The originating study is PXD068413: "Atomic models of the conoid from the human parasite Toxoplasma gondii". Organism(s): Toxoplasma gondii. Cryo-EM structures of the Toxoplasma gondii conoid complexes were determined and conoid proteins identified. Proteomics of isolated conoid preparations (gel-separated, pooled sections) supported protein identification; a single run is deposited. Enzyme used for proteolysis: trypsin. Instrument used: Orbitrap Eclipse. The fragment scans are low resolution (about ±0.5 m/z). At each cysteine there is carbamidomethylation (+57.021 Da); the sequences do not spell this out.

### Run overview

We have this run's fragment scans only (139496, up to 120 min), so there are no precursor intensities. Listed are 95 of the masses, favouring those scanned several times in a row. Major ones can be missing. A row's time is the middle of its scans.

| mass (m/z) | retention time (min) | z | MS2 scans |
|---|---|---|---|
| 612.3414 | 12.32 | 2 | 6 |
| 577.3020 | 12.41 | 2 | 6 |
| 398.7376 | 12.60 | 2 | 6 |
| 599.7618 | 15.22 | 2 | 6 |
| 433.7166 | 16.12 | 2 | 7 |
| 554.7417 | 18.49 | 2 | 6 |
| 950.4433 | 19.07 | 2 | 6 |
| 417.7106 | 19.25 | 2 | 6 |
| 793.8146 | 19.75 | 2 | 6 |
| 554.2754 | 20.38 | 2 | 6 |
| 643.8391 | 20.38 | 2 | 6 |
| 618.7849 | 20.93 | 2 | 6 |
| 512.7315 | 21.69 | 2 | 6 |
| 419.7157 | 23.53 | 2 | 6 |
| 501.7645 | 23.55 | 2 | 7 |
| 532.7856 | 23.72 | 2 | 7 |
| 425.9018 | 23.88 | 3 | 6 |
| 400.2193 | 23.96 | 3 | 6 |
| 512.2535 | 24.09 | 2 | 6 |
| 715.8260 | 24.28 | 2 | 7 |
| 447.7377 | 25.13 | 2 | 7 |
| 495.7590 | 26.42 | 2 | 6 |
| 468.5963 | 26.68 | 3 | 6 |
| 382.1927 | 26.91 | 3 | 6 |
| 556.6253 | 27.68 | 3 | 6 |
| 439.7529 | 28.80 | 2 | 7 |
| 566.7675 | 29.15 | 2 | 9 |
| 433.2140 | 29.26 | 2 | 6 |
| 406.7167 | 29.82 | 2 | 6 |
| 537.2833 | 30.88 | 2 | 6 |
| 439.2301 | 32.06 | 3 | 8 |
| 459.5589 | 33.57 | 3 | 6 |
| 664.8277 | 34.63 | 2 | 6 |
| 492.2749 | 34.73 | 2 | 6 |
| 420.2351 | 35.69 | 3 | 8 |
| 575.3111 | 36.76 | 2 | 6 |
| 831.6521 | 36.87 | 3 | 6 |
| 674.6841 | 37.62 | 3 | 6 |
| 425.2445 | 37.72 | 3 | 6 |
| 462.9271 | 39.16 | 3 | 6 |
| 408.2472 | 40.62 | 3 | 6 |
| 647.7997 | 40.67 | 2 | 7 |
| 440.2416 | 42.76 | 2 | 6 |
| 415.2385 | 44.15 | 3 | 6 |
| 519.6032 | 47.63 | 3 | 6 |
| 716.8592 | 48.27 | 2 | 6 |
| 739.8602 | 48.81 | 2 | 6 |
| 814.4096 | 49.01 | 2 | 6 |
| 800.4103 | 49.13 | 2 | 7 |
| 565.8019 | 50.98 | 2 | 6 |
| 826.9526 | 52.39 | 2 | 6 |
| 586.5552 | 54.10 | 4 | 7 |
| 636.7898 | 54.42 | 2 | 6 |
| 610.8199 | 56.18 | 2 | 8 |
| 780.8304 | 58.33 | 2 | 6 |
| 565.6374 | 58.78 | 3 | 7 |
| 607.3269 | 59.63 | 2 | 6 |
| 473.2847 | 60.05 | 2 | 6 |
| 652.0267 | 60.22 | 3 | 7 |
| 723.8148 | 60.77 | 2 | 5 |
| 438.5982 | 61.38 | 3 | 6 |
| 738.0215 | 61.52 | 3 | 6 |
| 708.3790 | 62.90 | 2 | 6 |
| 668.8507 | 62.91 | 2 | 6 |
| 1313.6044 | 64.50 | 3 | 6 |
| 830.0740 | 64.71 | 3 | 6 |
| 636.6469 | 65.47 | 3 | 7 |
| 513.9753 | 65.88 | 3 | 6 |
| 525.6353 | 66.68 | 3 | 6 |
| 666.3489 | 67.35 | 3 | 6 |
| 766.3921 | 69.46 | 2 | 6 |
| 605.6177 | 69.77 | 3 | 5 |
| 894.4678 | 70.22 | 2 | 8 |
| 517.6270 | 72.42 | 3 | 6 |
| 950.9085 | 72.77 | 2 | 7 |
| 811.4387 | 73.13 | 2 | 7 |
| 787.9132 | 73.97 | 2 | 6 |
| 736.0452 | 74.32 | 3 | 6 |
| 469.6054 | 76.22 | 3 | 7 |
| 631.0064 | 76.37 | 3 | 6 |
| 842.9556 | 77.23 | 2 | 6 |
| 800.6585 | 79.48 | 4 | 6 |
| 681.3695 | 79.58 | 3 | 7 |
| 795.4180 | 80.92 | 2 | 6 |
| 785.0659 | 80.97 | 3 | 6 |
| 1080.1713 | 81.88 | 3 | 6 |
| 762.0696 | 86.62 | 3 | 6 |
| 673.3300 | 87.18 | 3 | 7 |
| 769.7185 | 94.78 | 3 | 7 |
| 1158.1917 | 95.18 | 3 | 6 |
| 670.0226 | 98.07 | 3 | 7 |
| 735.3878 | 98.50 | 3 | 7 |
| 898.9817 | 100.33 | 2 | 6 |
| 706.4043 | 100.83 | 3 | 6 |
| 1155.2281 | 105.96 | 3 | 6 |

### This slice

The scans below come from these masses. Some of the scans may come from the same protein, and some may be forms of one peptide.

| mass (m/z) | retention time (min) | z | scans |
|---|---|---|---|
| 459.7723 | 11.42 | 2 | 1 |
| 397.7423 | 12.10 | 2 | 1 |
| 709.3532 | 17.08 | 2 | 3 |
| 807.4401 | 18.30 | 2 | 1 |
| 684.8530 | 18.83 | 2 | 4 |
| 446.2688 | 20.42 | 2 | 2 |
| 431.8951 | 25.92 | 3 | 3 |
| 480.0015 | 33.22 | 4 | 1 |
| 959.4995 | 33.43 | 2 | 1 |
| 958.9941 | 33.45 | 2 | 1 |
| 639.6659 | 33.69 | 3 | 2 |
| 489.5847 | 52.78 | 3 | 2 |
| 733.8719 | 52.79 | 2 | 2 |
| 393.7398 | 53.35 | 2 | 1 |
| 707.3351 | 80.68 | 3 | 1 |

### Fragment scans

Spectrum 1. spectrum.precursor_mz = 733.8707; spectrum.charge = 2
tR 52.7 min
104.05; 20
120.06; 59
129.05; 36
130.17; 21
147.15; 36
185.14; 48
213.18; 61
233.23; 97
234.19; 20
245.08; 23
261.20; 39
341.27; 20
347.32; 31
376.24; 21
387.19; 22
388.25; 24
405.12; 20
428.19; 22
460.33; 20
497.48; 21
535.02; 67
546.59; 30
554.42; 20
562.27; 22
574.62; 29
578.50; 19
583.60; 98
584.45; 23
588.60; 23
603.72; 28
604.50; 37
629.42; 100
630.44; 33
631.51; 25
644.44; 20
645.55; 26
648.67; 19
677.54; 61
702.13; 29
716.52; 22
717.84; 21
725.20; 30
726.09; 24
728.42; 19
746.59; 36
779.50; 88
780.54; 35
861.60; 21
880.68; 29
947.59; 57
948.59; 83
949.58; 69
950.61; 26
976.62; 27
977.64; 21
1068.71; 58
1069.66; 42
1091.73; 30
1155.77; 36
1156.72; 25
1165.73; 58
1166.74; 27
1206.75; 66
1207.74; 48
Ion assignments: 147.15 y1, 347.32 y3, 460.33 y4, 588.60 y5, 645.55 y6, 746.59 y7, 861.60 y8, 976.62 y9, 1091.73 y10, 546.59 y10²⁺, 1206.75 y11, 677.54 y12²⁺, 261.20 b2, 376.24 b3, 129.05 y1-H2O, 233.23 a2, 725.20 parent-H2O²⁺, 120.06 F immonium, 977.64 y9 isotope, 1207.74 y11 isotope
Sequence: LFDDDDTGKISLK
ID confidence: 99%
From: Centrin, putative (TGME49_260670, A0A125YXG1)

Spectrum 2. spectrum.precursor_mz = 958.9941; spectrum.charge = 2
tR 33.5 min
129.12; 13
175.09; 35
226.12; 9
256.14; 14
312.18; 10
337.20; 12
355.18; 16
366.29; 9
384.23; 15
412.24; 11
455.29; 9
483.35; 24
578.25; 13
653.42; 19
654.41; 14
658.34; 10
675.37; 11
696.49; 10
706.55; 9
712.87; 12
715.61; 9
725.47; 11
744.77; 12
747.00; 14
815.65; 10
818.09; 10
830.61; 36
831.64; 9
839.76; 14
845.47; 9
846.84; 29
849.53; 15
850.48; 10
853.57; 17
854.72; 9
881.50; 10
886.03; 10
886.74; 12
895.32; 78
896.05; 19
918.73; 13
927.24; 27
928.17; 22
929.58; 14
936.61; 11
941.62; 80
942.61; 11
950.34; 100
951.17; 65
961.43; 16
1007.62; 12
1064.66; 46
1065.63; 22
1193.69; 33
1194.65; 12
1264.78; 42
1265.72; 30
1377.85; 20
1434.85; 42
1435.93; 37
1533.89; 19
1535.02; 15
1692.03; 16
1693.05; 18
Ion assignments: 175.09 y1, 312.18 y2, 675.37 y5, 849.53 y7, 936.61 y8, 1007.62 y9, 1064.66 y10, 1193.69 y11, 1264.78 y12, 1377.85 y13, 1434.85 y14, 1533.89 y15, 818.09 y16²⁺, 1692.03 y17, 895.32 y18²⁺, 384.23 b4, 483.35 b5, 653.42 b7, 853.57 b9, 366.29 b4-H2O, 706.55 b8-H2O, 696.49 a8, 950.34 parent-H2O²⁺, 850.48 y7 isotope, 854.72 b9 isotope, 1065.63 y10 isotope, 1194.65 y11 isotope, 1265.72 y12 isotope, 1435.93 y14 isotope, 1535.02 y15 isotope, 1693.05 y17 isotope
Sequence: KPGTVGLAEGASSSLSYHR
ID confidence: 99%
From: Centrin, putative (TGME49_260670, A0A125YXG1)

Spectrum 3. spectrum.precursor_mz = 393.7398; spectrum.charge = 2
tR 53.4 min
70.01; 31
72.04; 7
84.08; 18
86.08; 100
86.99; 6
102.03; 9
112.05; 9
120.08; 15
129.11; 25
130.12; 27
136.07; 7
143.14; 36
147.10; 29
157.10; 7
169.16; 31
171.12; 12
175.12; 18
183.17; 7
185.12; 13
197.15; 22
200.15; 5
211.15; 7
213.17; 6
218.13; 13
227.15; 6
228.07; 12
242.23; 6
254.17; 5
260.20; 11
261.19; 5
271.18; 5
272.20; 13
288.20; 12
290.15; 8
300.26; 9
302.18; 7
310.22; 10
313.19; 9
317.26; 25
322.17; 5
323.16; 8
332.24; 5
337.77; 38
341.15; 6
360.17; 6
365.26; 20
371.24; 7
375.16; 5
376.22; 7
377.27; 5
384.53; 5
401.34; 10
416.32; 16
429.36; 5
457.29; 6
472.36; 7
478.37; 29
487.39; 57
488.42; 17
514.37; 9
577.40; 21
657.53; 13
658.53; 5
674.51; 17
Ion assignments: 147.10 y1, 260.20 y2, 317.26 y3, 416.32 y4, 487.39 y5, 657.53 y7, 130.12 b1, 371.24 b4, 129.11 y1-H2O, 242.23 y2-H2O, 169.16 b2-H2O, 102.03 a1, 272.20 a3, 300.26 b3 or y3-NH3, 72.04 V immonium, 86.08 L/I immonium, 488.42 y5 isotope, 658.53 y7 isotope
Sequence: [+42.0106]-SGIAVGLK
ID confidence: 99%
From: 60S ribosomal protein L36 (RPL36, A0A125YHS3)

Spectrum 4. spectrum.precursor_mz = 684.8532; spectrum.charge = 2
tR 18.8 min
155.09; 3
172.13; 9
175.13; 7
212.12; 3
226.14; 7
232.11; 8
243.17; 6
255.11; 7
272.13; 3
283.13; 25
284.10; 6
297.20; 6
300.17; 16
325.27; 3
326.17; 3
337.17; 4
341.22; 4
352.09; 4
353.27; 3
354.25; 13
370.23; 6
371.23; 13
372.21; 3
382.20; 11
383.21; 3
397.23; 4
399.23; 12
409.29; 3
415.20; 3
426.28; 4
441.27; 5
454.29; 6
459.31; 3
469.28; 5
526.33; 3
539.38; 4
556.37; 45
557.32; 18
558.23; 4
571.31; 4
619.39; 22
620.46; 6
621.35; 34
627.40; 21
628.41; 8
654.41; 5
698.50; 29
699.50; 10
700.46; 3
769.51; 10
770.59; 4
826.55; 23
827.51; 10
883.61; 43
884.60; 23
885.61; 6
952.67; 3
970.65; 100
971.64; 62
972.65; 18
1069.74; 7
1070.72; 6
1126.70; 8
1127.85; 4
Ion assignments: 175.13 y1, 232.11 y2, 459.31 y5, 556.37 y6, 627.40 y7, 698.50 y8, 769.51 y9, 826.55 y10, 883.61 y11, 970.65 y12, 1069.74 y13, 1126.70 y14, 172.13 b2, 243.17 b3, 300.17 b4, 399.23 b5, 441.27 y5-H2O, 539.38 y6-NH3, 155.09 b2-NH3, 226.14 b3-NH3, 283.13 b4-NH3, 382.20 b5-NH3, 469.28 b6-NH3, 526.33 b7-NH3, 654.41 b9-NH3, 272.13 a4, 371.23 a5, 383.21 b5-NH3 isotope, 557.32 y6 isotope, 628.41 y7 isotope, 699.50 y8 isotope, 770.59 y9 isotope, 827.51 y10 isotope, 884.60 y11 isotope, 971.64 y12 isotope, 1127.85 y14 isotope
Sequence: GNAGVSGGAAAPGAVGR
ID confidence: 98%
From: Centrin, putative (TGME49_260670, A0A125YXG1)

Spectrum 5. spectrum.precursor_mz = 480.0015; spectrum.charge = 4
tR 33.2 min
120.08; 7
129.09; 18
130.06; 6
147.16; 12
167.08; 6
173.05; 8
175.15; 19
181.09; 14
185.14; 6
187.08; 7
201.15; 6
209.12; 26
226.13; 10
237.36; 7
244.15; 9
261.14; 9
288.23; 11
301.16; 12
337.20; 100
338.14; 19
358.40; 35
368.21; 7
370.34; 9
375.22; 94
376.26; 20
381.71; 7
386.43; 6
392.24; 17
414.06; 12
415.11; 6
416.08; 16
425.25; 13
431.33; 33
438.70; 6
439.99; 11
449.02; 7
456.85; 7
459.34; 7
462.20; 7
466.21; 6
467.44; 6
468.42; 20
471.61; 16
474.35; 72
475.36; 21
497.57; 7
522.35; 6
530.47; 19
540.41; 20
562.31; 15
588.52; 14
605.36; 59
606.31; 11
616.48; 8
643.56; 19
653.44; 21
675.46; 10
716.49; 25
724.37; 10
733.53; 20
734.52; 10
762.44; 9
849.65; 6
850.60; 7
The same neutral mass as scan 2, in a different charge state and at about the same time. Shared peaks include that scan's b7, y1 and y5.
Ion assignments: 175.15 y1, 562.31 y4, 675.46 y5, 762.44 y6, 381.71 y6²⁺, 425.25 y7²⁺, 226.13 b2, 540.41 b6, 653.44 b7, 724.37 b8, 209.12 b2-NH3, 466.21 b5-NH3, 522.35 b6-H2O
Sequence: KPGTVGLAEGASSSLSYHR
ID confidence: 99%
From: Centrin, putative (TGME49_260670, A0A125YXG1)

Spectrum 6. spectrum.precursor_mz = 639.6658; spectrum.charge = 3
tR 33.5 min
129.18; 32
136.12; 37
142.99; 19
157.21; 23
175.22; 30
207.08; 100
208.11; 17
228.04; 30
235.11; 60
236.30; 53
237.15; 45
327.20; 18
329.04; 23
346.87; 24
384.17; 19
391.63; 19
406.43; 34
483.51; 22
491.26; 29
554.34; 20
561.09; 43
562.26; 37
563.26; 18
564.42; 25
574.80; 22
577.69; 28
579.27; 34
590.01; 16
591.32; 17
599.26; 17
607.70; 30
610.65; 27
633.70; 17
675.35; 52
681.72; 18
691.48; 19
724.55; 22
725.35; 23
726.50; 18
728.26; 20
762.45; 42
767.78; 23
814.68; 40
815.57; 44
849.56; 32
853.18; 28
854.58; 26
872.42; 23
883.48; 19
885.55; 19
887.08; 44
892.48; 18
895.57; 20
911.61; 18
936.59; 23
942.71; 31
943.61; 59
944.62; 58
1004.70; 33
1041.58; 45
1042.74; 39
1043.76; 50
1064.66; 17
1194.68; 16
The same neutral mass as scan 5, in a different charge state and at about the same time. Recurring here: scan 5's b8, y1, y5 and y6.
Ion assignments: 175.22 y1, 675.35 y5, 762.45 y6, 849.56 y7, 936.59 y8, 1064.66 y10, 767.78 y15²⁺, 384.17 b4, 483.51 b5, 327.20 b7²⁺, 724.55 b8, 491.26 b11²⁺, 872.42 b18²⁺, 892.48 b10-H2O, 633.70 parent-H2O³⁺, 136.12 Y immonium
Sequence: KPGTVGLAEGASSSLSYHR
ID confidence: 99%
From: Centrin, putative (TGME49_260670, A0A125YXG1)

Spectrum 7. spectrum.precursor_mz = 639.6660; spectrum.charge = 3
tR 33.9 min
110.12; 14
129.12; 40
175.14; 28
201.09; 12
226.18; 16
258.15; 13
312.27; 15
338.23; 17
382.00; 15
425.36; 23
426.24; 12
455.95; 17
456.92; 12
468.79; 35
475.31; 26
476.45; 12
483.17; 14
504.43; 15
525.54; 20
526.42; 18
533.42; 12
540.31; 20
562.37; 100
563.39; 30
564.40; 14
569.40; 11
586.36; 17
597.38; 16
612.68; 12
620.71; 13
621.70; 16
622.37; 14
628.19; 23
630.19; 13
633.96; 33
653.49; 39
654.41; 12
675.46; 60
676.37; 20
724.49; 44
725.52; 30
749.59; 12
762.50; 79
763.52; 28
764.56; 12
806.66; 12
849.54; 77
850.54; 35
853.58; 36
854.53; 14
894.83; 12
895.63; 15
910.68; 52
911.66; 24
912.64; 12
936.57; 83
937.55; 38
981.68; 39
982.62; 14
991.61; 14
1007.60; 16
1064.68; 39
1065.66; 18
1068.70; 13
Same precursor as scan 6 and at about the same time. Recurring here: scan 6's b8, y1, y5, y6, y7, y8 and y10.
Ion assignments: 175.14 y1, 312.27 y2, 475.31 y3, 562.37 y4, 675.46 y5, 338.23 y5²⁺, 762.50 y6, 382.00 y6²⁺, 849.54 y7, 425.36 y7²⁺, 936.57 y8, 468.79 y8²⁺, 1007.60 y9, 504.43 y9²⁺, 1064.68 y10, 226.18 b2, 653.49 b7, 724.49 b8, 853.58 b9, 910.68 b10, 455.95 b10²⁺, 981.68 b11, 1068.70 b12, 569.40 b13-H2O²⁺, 597.38 y11²⁺ or y18³⁺, 633.96 parent-H2O³⁺, 110.12 H immonium, 563.39 y4 isotope, 654.41 b7 isotope, 676.37 y5 isotope, 763.52 y6 isotope, 850.54 y7 isotope, 854.53 b9 isotope, 911.66 b10 isotope, 937.55 y8 isotope, 982.62 b11 isotope, 1065.66 y10 isotope
Sequence: KPGTVGLAEGASSSLSYHR
ID confidence: 99%
From: Centrin, putative (TGME49_260670, A0A125YXG1)

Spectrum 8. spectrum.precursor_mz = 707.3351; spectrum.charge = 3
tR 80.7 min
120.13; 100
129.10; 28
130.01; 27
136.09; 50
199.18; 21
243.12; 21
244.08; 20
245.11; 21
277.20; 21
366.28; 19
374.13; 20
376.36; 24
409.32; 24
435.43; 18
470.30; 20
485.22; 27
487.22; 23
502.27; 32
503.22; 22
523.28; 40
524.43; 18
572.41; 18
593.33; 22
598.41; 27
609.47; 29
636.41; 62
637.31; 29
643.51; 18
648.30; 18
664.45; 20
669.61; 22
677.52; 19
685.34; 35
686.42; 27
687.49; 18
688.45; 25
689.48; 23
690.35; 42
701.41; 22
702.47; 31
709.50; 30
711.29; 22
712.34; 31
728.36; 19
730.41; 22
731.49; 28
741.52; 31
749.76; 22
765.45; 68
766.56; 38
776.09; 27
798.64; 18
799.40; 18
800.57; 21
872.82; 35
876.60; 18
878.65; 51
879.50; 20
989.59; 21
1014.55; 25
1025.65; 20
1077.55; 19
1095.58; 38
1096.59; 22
Ion assignments: 376.36 y3, 523.28 y4, 636.41 y5, 765.45 y6, 878.65 y7, 1025.65 y8, 374.13 b4, 502.27 b5, 730.41 b7, 1095.58 b10, 872.82 b15²⁺, 199.18 b2-NH3, 485.22 b5-NH3, 712.34 b7-H2O, 1077.55 b10-H2O, 669.61 b12-H2O²⁺, 701.41 parent-H2O³⁺, 120.13 F immonium, 136.09 Y immonium, 524.43 y4 isotope, 637.31 y5 isotope, 766.56 y6 isotope, 879.50 y7 isotope, 1096.59 b10 isotope
Sequence: QSTGQIDYSDFLEIM[+15.9949]TQK
ID confidence: 99%
From: Centrin, putative (TGME49_260670, A0A125YXG1)

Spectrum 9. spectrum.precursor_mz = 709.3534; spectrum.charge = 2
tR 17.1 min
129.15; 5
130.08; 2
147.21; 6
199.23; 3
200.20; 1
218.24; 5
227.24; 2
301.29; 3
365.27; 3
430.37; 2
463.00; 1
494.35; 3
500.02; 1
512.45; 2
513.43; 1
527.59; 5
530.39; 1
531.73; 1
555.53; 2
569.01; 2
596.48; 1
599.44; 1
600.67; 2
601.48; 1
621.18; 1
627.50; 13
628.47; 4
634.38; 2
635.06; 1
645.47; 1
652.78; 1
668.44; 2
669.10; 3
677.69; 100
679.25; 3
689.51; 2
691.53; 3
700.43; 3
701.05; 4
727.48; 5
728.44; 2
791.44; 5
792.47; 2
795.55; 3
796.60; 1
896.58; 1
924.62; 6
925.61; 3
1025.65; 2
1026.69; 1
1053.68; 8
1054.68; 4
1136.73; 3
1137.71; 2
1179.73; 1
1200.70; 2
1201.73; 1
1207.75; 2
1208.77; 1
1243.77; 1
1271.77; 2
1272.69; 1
Ion assignments: 147.21 y1, 218.24 y2, 365.27 y3, 494.35 y4, 791.44 y7, 627.50 b5, 795.55 b7, 924.62 b8, 1053.68 b9, 1200.70 b10, 129.15 y1-H2O, 199.23 a2, 700.43 parent-H2O²⁺, 628.47 b5 isotope, 792.47 y7 isotope, 796.60 b7 isotope, 925.61 b8 isotope, 1054.68 b9 isotope, 1201.73 b10 isotope
Sequence: ILERDPAEEM[+15.9949]AK
ID confidence: 99%
From: Centrin, putative (TGME49_260670, A0A125YXG1)

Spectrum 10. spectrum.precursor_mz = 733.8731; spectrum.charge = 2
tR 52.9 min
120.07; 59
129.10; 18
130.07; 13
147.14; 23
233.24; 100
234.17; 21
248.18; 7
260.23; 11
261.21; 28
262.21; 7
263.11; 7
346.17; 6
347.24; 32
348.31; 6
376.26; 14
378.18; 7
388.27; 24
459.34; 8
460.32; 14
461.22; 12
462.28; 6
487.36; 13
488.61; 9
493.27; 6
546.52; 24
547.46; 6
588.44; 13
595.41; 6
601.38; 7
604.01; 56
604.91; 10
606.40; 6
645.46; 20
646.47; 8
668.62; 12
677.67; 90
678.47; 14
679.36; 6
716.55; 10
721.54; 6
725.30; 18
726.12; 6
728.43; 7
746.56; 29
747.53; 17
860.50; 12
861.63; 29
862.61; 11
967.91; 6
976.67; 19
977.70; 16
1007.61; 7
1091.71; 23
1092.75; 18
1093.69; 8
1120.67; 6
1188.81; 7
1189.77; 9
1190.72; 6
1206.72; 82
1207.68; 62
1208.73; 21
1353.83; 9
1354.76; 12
The same precursor as scan 1 and at about the same time. The peaks in common include scan 1's y6, y7, y8, y9, y10, y10²⁺, y11 and y12²⁺.
Ion assignments: 147.14 y1, 260.23 y2, 347.24 y3, 460.32 y4, 588.44 y5, 645.46 y6, 746.56 y7, 861.63 y8, 976.67 y9, 1091.71 y10, 546.52 y10²⁺, 1206.72 y11, 604.01 y11²⁺, 1353.83 y12, 677.67 y12²⁺, 261.21 b2, 376.26 b3, 606.40 b5, 721.54 b6, 1007.61 b9, 1120.67 b10, 129.10 y1-H2O, 728.43 y7-H2O, 1188.81 y11-H2O, 668.62 y12-H2O²⁺, 233.24 a2, 1189.77 b11-H2O or y11-NH3, 120.07 F immonium, 646.47 y6 isotope, 747.53 y7 isotope, 862.61 y8 isotope, 1092.75 y10 isotope
Sequence: LFDDDDTGKISLK
ID confidence: 99%
From: Centrin, putative (TGME49_260670, A0A125YXG1)

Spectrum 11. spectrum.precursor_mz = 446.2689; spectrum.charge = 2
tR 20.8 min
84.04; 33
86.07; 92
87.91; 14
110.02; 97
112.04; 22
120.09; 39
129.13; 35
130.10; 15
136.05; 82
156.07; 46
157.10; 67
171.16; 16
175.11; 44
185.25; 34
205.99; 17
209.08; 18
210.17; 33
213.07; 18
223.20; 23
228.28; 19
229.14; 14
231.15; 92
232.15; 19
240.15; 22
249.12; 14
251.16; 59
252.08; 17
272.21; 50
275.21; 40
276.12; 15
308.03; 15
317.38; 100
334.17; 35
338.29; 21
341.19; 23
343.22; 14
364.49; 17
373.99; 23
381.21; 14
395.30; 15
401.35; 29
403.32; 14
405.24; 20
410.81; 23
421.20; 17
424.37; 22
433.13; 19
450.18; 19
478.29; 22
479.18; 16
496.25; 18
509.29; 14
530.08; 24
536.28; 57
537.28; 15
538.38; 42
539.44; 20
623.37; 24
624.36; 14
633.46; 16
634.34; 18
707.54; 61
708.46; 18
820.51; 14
Ion assignments: 275.21 y2, 707.54 y6, 820.51 y7, 410.81 y7²⁺, 185.25 b2, 129.13 y1-H2O, 633.46 y5-NH3, 157.10 a2, 86.07 L/I immonium, 120.09 F immonium, 708.46 y6 isotope
Sequence: ALGFEVKK
ID confidence: 95%
From: Centrin, putative (TGME49_260670, A0A125YXG1)

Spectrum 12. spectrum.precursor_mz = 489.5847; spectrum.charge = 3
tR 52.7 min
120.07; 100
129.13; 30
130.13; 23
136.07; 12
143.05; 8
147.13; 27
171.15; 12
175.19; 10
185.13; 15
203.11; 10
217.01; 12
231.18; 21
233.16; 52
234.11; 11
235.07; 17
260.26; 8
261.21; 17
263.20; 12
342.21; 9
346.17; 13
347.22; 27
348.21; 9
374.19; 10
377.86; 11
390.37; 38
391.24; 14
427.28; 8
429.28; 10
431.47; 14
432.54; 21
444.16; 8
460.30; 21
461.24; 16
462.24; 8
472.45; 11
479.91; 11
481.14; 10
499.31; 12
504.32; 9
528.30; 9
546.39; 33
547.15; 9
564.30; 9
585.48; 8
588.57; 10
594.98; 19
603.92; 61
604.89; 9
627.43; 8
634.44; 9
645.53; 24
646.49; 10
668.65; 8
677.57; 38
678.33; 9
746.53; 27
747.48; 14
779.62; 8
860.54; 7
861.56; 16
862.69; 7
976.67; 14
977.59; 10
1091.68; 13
The same neutral mass as scan 10, in a different charge state and at about the same time. The peaks in common include scan 10's y6, y7, y8, y9, y10, y10²⁺, y11²⁺ and y12²⁺.
Ion assignments: 147.13 y1, 260.26 y2, 347.22 y3, 460.30 y4, 588.57 y5, 645.53 y6, 746.53 y7, 861.56 y8, 431.47 y8²⁺, 976.67 y9, 1091.68 y10, 546.39 y10²⁺, 603.92 y11²⁺, 677.57 y12²⁺, 261.21 b2, 504.32 b9²⁺, 129.13 y1-H2O, 627.43 y6-H2O, 479.91 y9-H2O²⁺, 233.16 a2, 120.07 F immonium, 646.49 y6 isotope, 747.48 y7 isotope, 862.69 y8 isotope, 977.59 y9 isotope
Sequence: LFDDDDTGKISLK
ID confidence: 99%
From: Centrin, putative (TGME49_260670, A0A125YXG1)

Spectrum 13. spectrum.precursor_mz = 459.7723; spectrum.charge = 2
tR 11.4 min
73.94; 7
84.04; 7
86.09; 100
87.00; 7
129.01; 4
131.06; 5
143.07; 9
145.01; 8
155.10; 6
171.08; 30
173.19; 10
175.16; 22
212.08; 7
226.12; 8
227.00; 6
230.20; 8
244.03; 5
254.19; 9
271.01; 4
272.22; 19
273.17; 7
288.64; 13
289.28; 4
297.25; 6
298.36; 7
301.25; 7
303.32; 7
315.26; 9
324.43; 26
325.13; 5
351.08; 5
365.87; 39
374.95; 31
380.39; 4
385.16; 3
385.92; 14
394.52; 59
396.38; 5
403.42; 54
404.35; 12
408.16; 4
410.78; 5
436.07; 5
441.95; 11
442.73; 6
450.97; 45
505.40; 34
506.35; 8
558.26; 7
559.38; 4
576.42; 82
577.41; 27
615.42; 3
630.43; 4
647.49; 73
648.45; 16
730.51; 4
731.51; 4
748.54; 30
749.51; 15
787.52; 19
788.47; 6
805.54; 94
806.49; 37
Ion assignments: 175.16 y1, 303.32 y2, 404.35 y3, 505.40 y4, 576.42 y5, 288.64 y5²⁺, 647.49 y6, 324.43 y6²⁺, 748.54 y7, 374.95 y7²⁺, 805.54 y8, 403.42 y8²⁺, 171.08 b2, 272.22 b3, 630.43 y6-NH3, 730.51 y7-H2O, 787.52 y8-H2O, 254.19 b3-H2O, 396.38 b5-H2O, 143.07 a2, 315.26 a4 or y6-H2O²⁺, 450.97 parent-H2O²⁺, 506.35 y4 isotope, 577.41 y5 isotope, 648.45 y6 isotope, 749.51 y7 isotope, 806.49 y8 isotope
Sequence: IGTAATTKR
ID confidence: 99%
From: 60S ribosomal protein L36 (RPL36, A0A125YHS3)

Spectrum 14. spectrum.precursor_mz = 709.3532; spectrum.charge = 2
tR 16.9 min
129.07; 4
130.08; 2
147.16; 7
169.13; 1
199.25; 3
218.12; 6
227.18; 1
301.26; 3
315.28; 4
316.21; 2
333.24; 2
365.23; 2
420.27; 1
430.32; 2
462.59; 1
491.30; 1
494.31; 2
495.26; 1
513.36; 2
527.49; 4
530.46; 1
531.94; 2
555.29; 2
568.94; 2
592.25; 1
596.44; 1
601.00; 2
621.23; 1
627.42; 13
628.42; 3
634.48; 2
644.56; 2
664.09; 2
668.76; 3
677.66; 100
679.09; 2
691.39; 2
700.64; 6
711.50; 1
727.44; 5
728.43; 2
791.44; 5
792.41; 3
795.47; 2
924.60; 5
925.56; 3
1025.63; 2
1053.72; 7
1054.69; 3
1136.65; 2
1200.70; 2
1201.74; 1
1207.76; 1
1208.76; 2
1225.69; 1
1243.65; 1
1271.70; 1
Same precursor as scan 9 and at about the same time. The peaks in common include that scan's b7, b8, b9, y1, y2, y3, y4 and y7.
Ion assignments: 147.16 y1, 218.12 y2, 365.23 y3, 494.31 y4, 791.44 y7, 627.42 b5, 795.47 b7, 924.60 b8, 1053.72 b9, 527.49 b9²⁺, 1271.70 b11, 129.07 y1-H2O, 199.25 a2, 700.64 parent-H2O²⁺, 628.42 b5 isotope, 792.41 y7 isotope, 925.56 b8 isotope, 1054.69 b9 isotope
Sequence: ILERDPAEEM[+15.9949]AK
ID confidence: 99%
From: Centrin, putative (TGME49_260670, A0A125YXG1)

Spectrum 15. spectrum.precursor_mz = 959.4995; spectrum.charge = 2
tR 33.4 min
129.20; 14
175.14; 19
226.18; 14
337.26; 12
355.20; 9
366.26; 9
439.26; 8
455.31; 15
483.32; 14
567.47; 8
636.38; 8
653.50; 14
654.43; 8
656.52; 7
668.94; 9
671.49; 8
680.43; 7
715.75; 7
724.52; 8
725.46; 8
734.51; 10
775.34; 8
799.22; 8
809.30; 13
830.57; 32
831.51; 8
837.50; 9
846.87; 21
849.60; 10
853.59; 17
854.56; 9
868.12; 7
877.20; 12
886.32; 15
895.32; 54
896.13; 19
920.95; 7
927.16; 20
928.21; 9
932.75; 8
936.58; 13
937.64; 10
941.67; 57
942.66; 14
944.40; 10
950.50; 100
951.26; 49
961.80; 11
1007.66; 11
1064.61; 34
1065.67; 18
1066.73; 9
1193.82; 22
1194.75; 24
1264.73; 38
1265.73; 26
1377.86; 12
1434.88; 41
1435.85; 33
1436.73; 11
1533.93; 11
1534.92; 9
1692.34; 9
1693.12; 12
Ion assignments: 175.14 y1, 849.60 y7, 936.58 y8, 1007.66 y9, 1064.61 y10, 1193.82 y11, 1264.73 y12, 1377.86 y13, 1434.88 y14, 1533.93 y15, 846.87 y17²⁺, 895.32 y18²⁺, 226.18 b2, 483.32 b5, 653.50 b7, 724.52 b8, 853.59 b9, 680.43 y13-H2O²⁺, 366.26 b4-H2O, 636.38 b7-NH3, 455.31 a5, 854.56 b9 isotope, 1065.67 y10 isotope, 1265.73 y12 isotope, 1435.85 y14 isotope, 1534.92 y15 isotope
Sequence: KPGTVGLAEGASSSLSYHR at M+1
ID confidence: 99%
From: Centrin, putative (TGME49_260670, A0A125YXG1)

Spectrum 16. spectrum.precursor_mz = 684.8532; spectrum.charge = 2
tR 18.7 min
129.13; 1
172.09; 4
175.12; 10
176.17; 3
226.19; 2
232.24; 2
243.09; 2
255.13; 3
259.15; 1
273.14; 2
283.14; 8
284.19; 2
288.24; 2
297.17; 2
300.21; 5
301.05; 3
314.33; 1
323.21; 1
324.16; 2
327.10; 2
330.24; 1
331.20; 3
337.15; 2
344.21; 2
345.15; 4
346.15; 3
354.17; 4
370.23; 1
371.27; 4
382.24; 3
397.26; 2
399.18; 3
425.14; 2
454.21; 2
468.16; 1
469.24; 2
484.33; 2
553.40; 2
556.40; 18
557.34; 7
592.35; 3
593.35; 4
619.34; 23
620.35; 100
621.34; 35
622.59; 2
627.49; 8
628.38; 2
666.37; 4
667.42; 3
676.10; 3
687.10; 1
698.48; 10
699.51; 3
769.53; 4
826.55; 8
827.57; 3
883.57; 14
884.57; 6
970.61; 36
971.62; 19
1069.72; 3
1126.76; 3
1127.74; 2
The same precursor as scan 4 and at about the same time. The peaks in common include that scan's y7, y8, y9, y10, y11, y12, y13 and y14.
Ion assignments: 175.12 y1, 232.24 y2, 331.20 y3, 556.40 y6, 627.49 y7, 698.48 y8, 769.53 y9, 826.55 y10, 883.57 y11, 970.61 y12, 1069.72 y13, 1126.76 y14, 172.09 b2, 243.09 b3, 300.21 b4, 399.18 b5, 283.14 b4-NH3, 382.24 b5-NH3, 371.27 a5, 676.10 parent-H2O²⁺, 557.34 y6 isotope, 628.38 y7 isotope, 699.51 y8 isotope, 827.57 y10 isotope, 884.57 y11 isotope, 971.62 y12 isotope, 1127.74 y14 isotope
Sequence: GNAGVSGGAAAPGAVGR
ID confidence: 99%
From: Centrin, putative (TGME49_260670, A0A125YXG1)

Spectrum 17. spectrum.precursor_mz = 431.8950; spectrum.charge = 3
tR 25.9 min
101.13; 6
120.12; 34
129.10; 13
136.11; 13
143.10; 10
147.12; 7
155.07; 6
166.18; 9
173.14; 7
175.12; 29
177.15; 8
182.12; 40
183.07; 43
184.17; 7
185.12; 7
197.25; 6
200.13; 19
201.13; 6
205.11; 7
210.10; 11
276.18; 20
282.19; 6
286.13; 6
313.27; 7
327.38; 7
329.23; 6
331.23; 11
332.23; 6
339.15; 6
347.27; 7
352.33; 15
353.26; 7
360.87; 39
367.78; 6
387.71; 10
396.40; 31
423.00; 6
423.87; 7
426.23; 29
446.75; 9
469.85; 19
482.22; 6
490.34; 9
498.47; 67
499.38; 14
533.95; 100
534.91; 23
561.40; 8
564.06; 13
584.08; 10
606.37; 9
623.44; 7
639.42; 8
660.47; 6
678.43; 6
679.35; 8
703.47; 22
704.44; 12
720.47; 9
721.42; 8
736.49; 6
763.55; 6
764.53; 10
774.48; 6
Ion assignments: 175.12 y1, 331.23 y2, 166.18 y2²⁺, 623.44 y4, 720.47 y5, 360.87 y5²⁺, 396.40 y6²⁺, 469.85 y7²⁺, 498.47 y8²⁺, 533.95 y9²⁺, 482.22 b9²⁺, 606.37 y4-NH3, 210.10 b2-H2O, 282.19 b3-NH3, 339.15 b4-NH3, 101.13 a1, 200.13 a2, 426.23 parent-H2O³⁺, 120.12 F immonium, 136.11 Y immonium
Sequence: QVAGFAPYERR
ID confidence: 99%
From: 60S ribosomal protein L36 (RPL36, A0A125YHS3)

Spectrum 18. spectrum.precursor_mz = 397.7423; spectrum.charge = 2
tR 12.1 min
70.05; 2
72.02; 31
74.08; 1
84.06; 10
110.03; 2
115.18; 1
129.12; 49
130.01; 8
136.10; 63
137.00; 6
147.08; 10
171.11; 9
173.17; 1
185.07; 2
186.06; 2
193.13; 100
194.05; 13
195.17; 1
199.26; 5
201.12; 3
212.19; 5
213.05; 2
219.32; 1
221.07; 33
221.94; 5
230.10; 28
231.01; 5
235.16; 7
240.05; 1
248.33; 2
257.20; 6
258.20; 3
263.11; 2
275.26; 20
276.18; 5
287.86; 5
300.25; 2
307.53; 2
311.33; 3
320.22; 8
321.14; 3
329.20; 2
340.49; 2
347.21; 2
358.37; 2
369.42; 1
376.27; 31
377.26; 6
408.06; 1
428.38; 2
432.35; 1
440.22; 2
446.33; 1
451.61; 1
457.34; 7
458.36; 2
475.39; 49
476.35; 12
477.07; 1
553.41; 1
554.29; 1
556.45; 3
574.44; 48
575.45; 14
Ion assignments: 147.08 y1, 275.26 y2, 376.27 y3, 475.39 y4, 574.44 y5, 287.86 y5²⁺, 221.07 b2, 320.22 b3, 129.12 y1-H2O, 257.20 y2-H2O, 358.37 y3-H2O, 457.34 y4-H2O, 556.45 y5-H2O, 193.13 a2, 72.02 V immonium, 136.10 Y immonium, 377.26 y3 isotope, 476.35 y4 isotope, 575.45 y5 isotope
Sequence: GYVVTKK
ID confidence: 99%
From: 60S ribosomal protein L36 (RPL36, A0A125YHS3)

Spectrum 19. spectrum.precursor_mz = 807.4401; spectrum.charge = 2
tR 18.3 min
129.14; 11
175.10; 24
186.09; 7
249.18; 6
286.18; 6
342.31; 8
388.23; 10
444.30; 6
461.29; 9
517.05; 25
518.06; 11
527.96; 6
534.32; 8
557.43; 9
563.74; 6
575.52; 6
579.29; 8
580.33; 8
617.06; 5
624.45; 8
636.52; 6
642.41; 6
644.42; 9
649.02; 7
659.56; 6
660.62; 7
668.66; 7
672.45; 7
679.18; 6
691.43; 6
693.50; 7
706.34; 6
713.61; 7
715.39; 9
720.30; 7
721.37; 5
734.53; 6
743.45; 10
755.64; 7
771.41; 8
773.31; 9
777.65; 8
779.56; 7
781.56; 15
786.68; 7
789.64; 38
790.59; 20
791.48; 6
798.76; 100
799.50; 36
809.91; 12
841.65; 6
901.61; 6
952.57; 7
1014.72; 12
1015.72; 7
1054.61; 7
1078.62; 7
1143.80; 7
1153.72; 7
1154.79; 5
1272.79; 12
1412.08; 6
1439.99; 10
Ion assignments: 175.10 y1, 461.29 y4, 659.56 y6, 773.31 y7, 901.61 y8, 1014.72 y9, 1143.80 y10, 1272.79 y11, 186.09 b2, 342.31 b3, 713.61 b6, 841.65 b7, 1054.61 b9, 1153.72 b10, 1439.99 b13, 286.18 y2-NH3, 444.30 y4-NH3, 642.41 y6-NH3, 798.76 parent-H2O²⁺, 1015.72 y9 isotope, 1154.79 b10 isotope
Sequence: GKREELQNVVSAQR
ID confidence: 99%
From: 60S ribosomal protein L36 (RPL36, A0A125YHS3)

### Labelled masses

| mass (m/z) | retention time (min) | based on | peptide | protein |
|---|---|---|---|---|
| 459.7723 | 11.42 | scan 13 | IGTAATTKR | RPL36 |
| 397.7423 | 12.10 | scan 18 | GYVVTKK | RPL36 |
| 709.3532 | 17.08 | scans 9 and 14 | ILERDPAEEM[+15.9949]AK | Centrin, putative (A0A125YXG1) |
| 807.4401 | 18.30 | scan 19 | GKREELQNVVSAQR | RPL36 |
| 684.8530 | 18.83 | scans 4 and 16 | GNAGVSGGAAAPGAVGR | Centrin, putative (A0A125YXG1) |
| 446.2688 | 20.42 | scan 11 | ALGFEVKK | Centrin, putative (A0A125YXG1) |
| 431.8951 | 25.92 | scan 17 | QVAGFAPYERR | RPL36 |
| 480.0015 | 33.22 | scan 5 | KPGTVGLAEGASSSLSYHR | Centrin, putative (A0A125YXG1) |
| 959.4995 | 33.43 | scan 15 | KPGTVGLAEGASSSLSYHR at M+1 | Centrin, putative (A0A125YXG1) |
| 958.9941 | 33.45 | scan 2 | KPGTVGLAEGASSSLSYHR | Centrin, putative (A0A125YXG1) |
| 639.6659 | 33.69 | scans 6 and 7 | KPGTVGLAEGASSSLSYHR | Centrin, putative (A0A125YXG1) |
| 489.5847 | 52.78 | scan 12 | LFDDDDTGKISLK | Centrin, putative (A0A125YXG1) |
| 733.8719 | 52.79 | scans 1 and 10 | LFDDDDTGKISLK | Centrin, putative (A0A125YXG1) |
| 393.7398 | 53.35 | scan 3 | [+42.0106]-SGIAVGLK | RPL36 |
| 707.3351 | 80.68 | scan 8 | QSTGQIDYSDFLEIM[+15.9949]TQK | Centrin, putative (A0A125YXG1) |

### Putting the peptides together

- Scans 1, 2, 4, 5, 6, 7, 8, 9, 10, 11, 12, 14, 15 and 16: 6 peptides of Centrin, putative (TGME49_260670, A0A125YXG1). These scans cover residues 48-83, 125-132, 145-174 and 178-190 of its 238 residues.
- Scans 3, 13, 17, 18 and 19: 5 peptides of 60S ribosomal protein L36 (RPL36, A0A125YHS3). These scans cover residues 2-9, 11-17, 43-53, 60-68 and 85-98 of its 101 residues.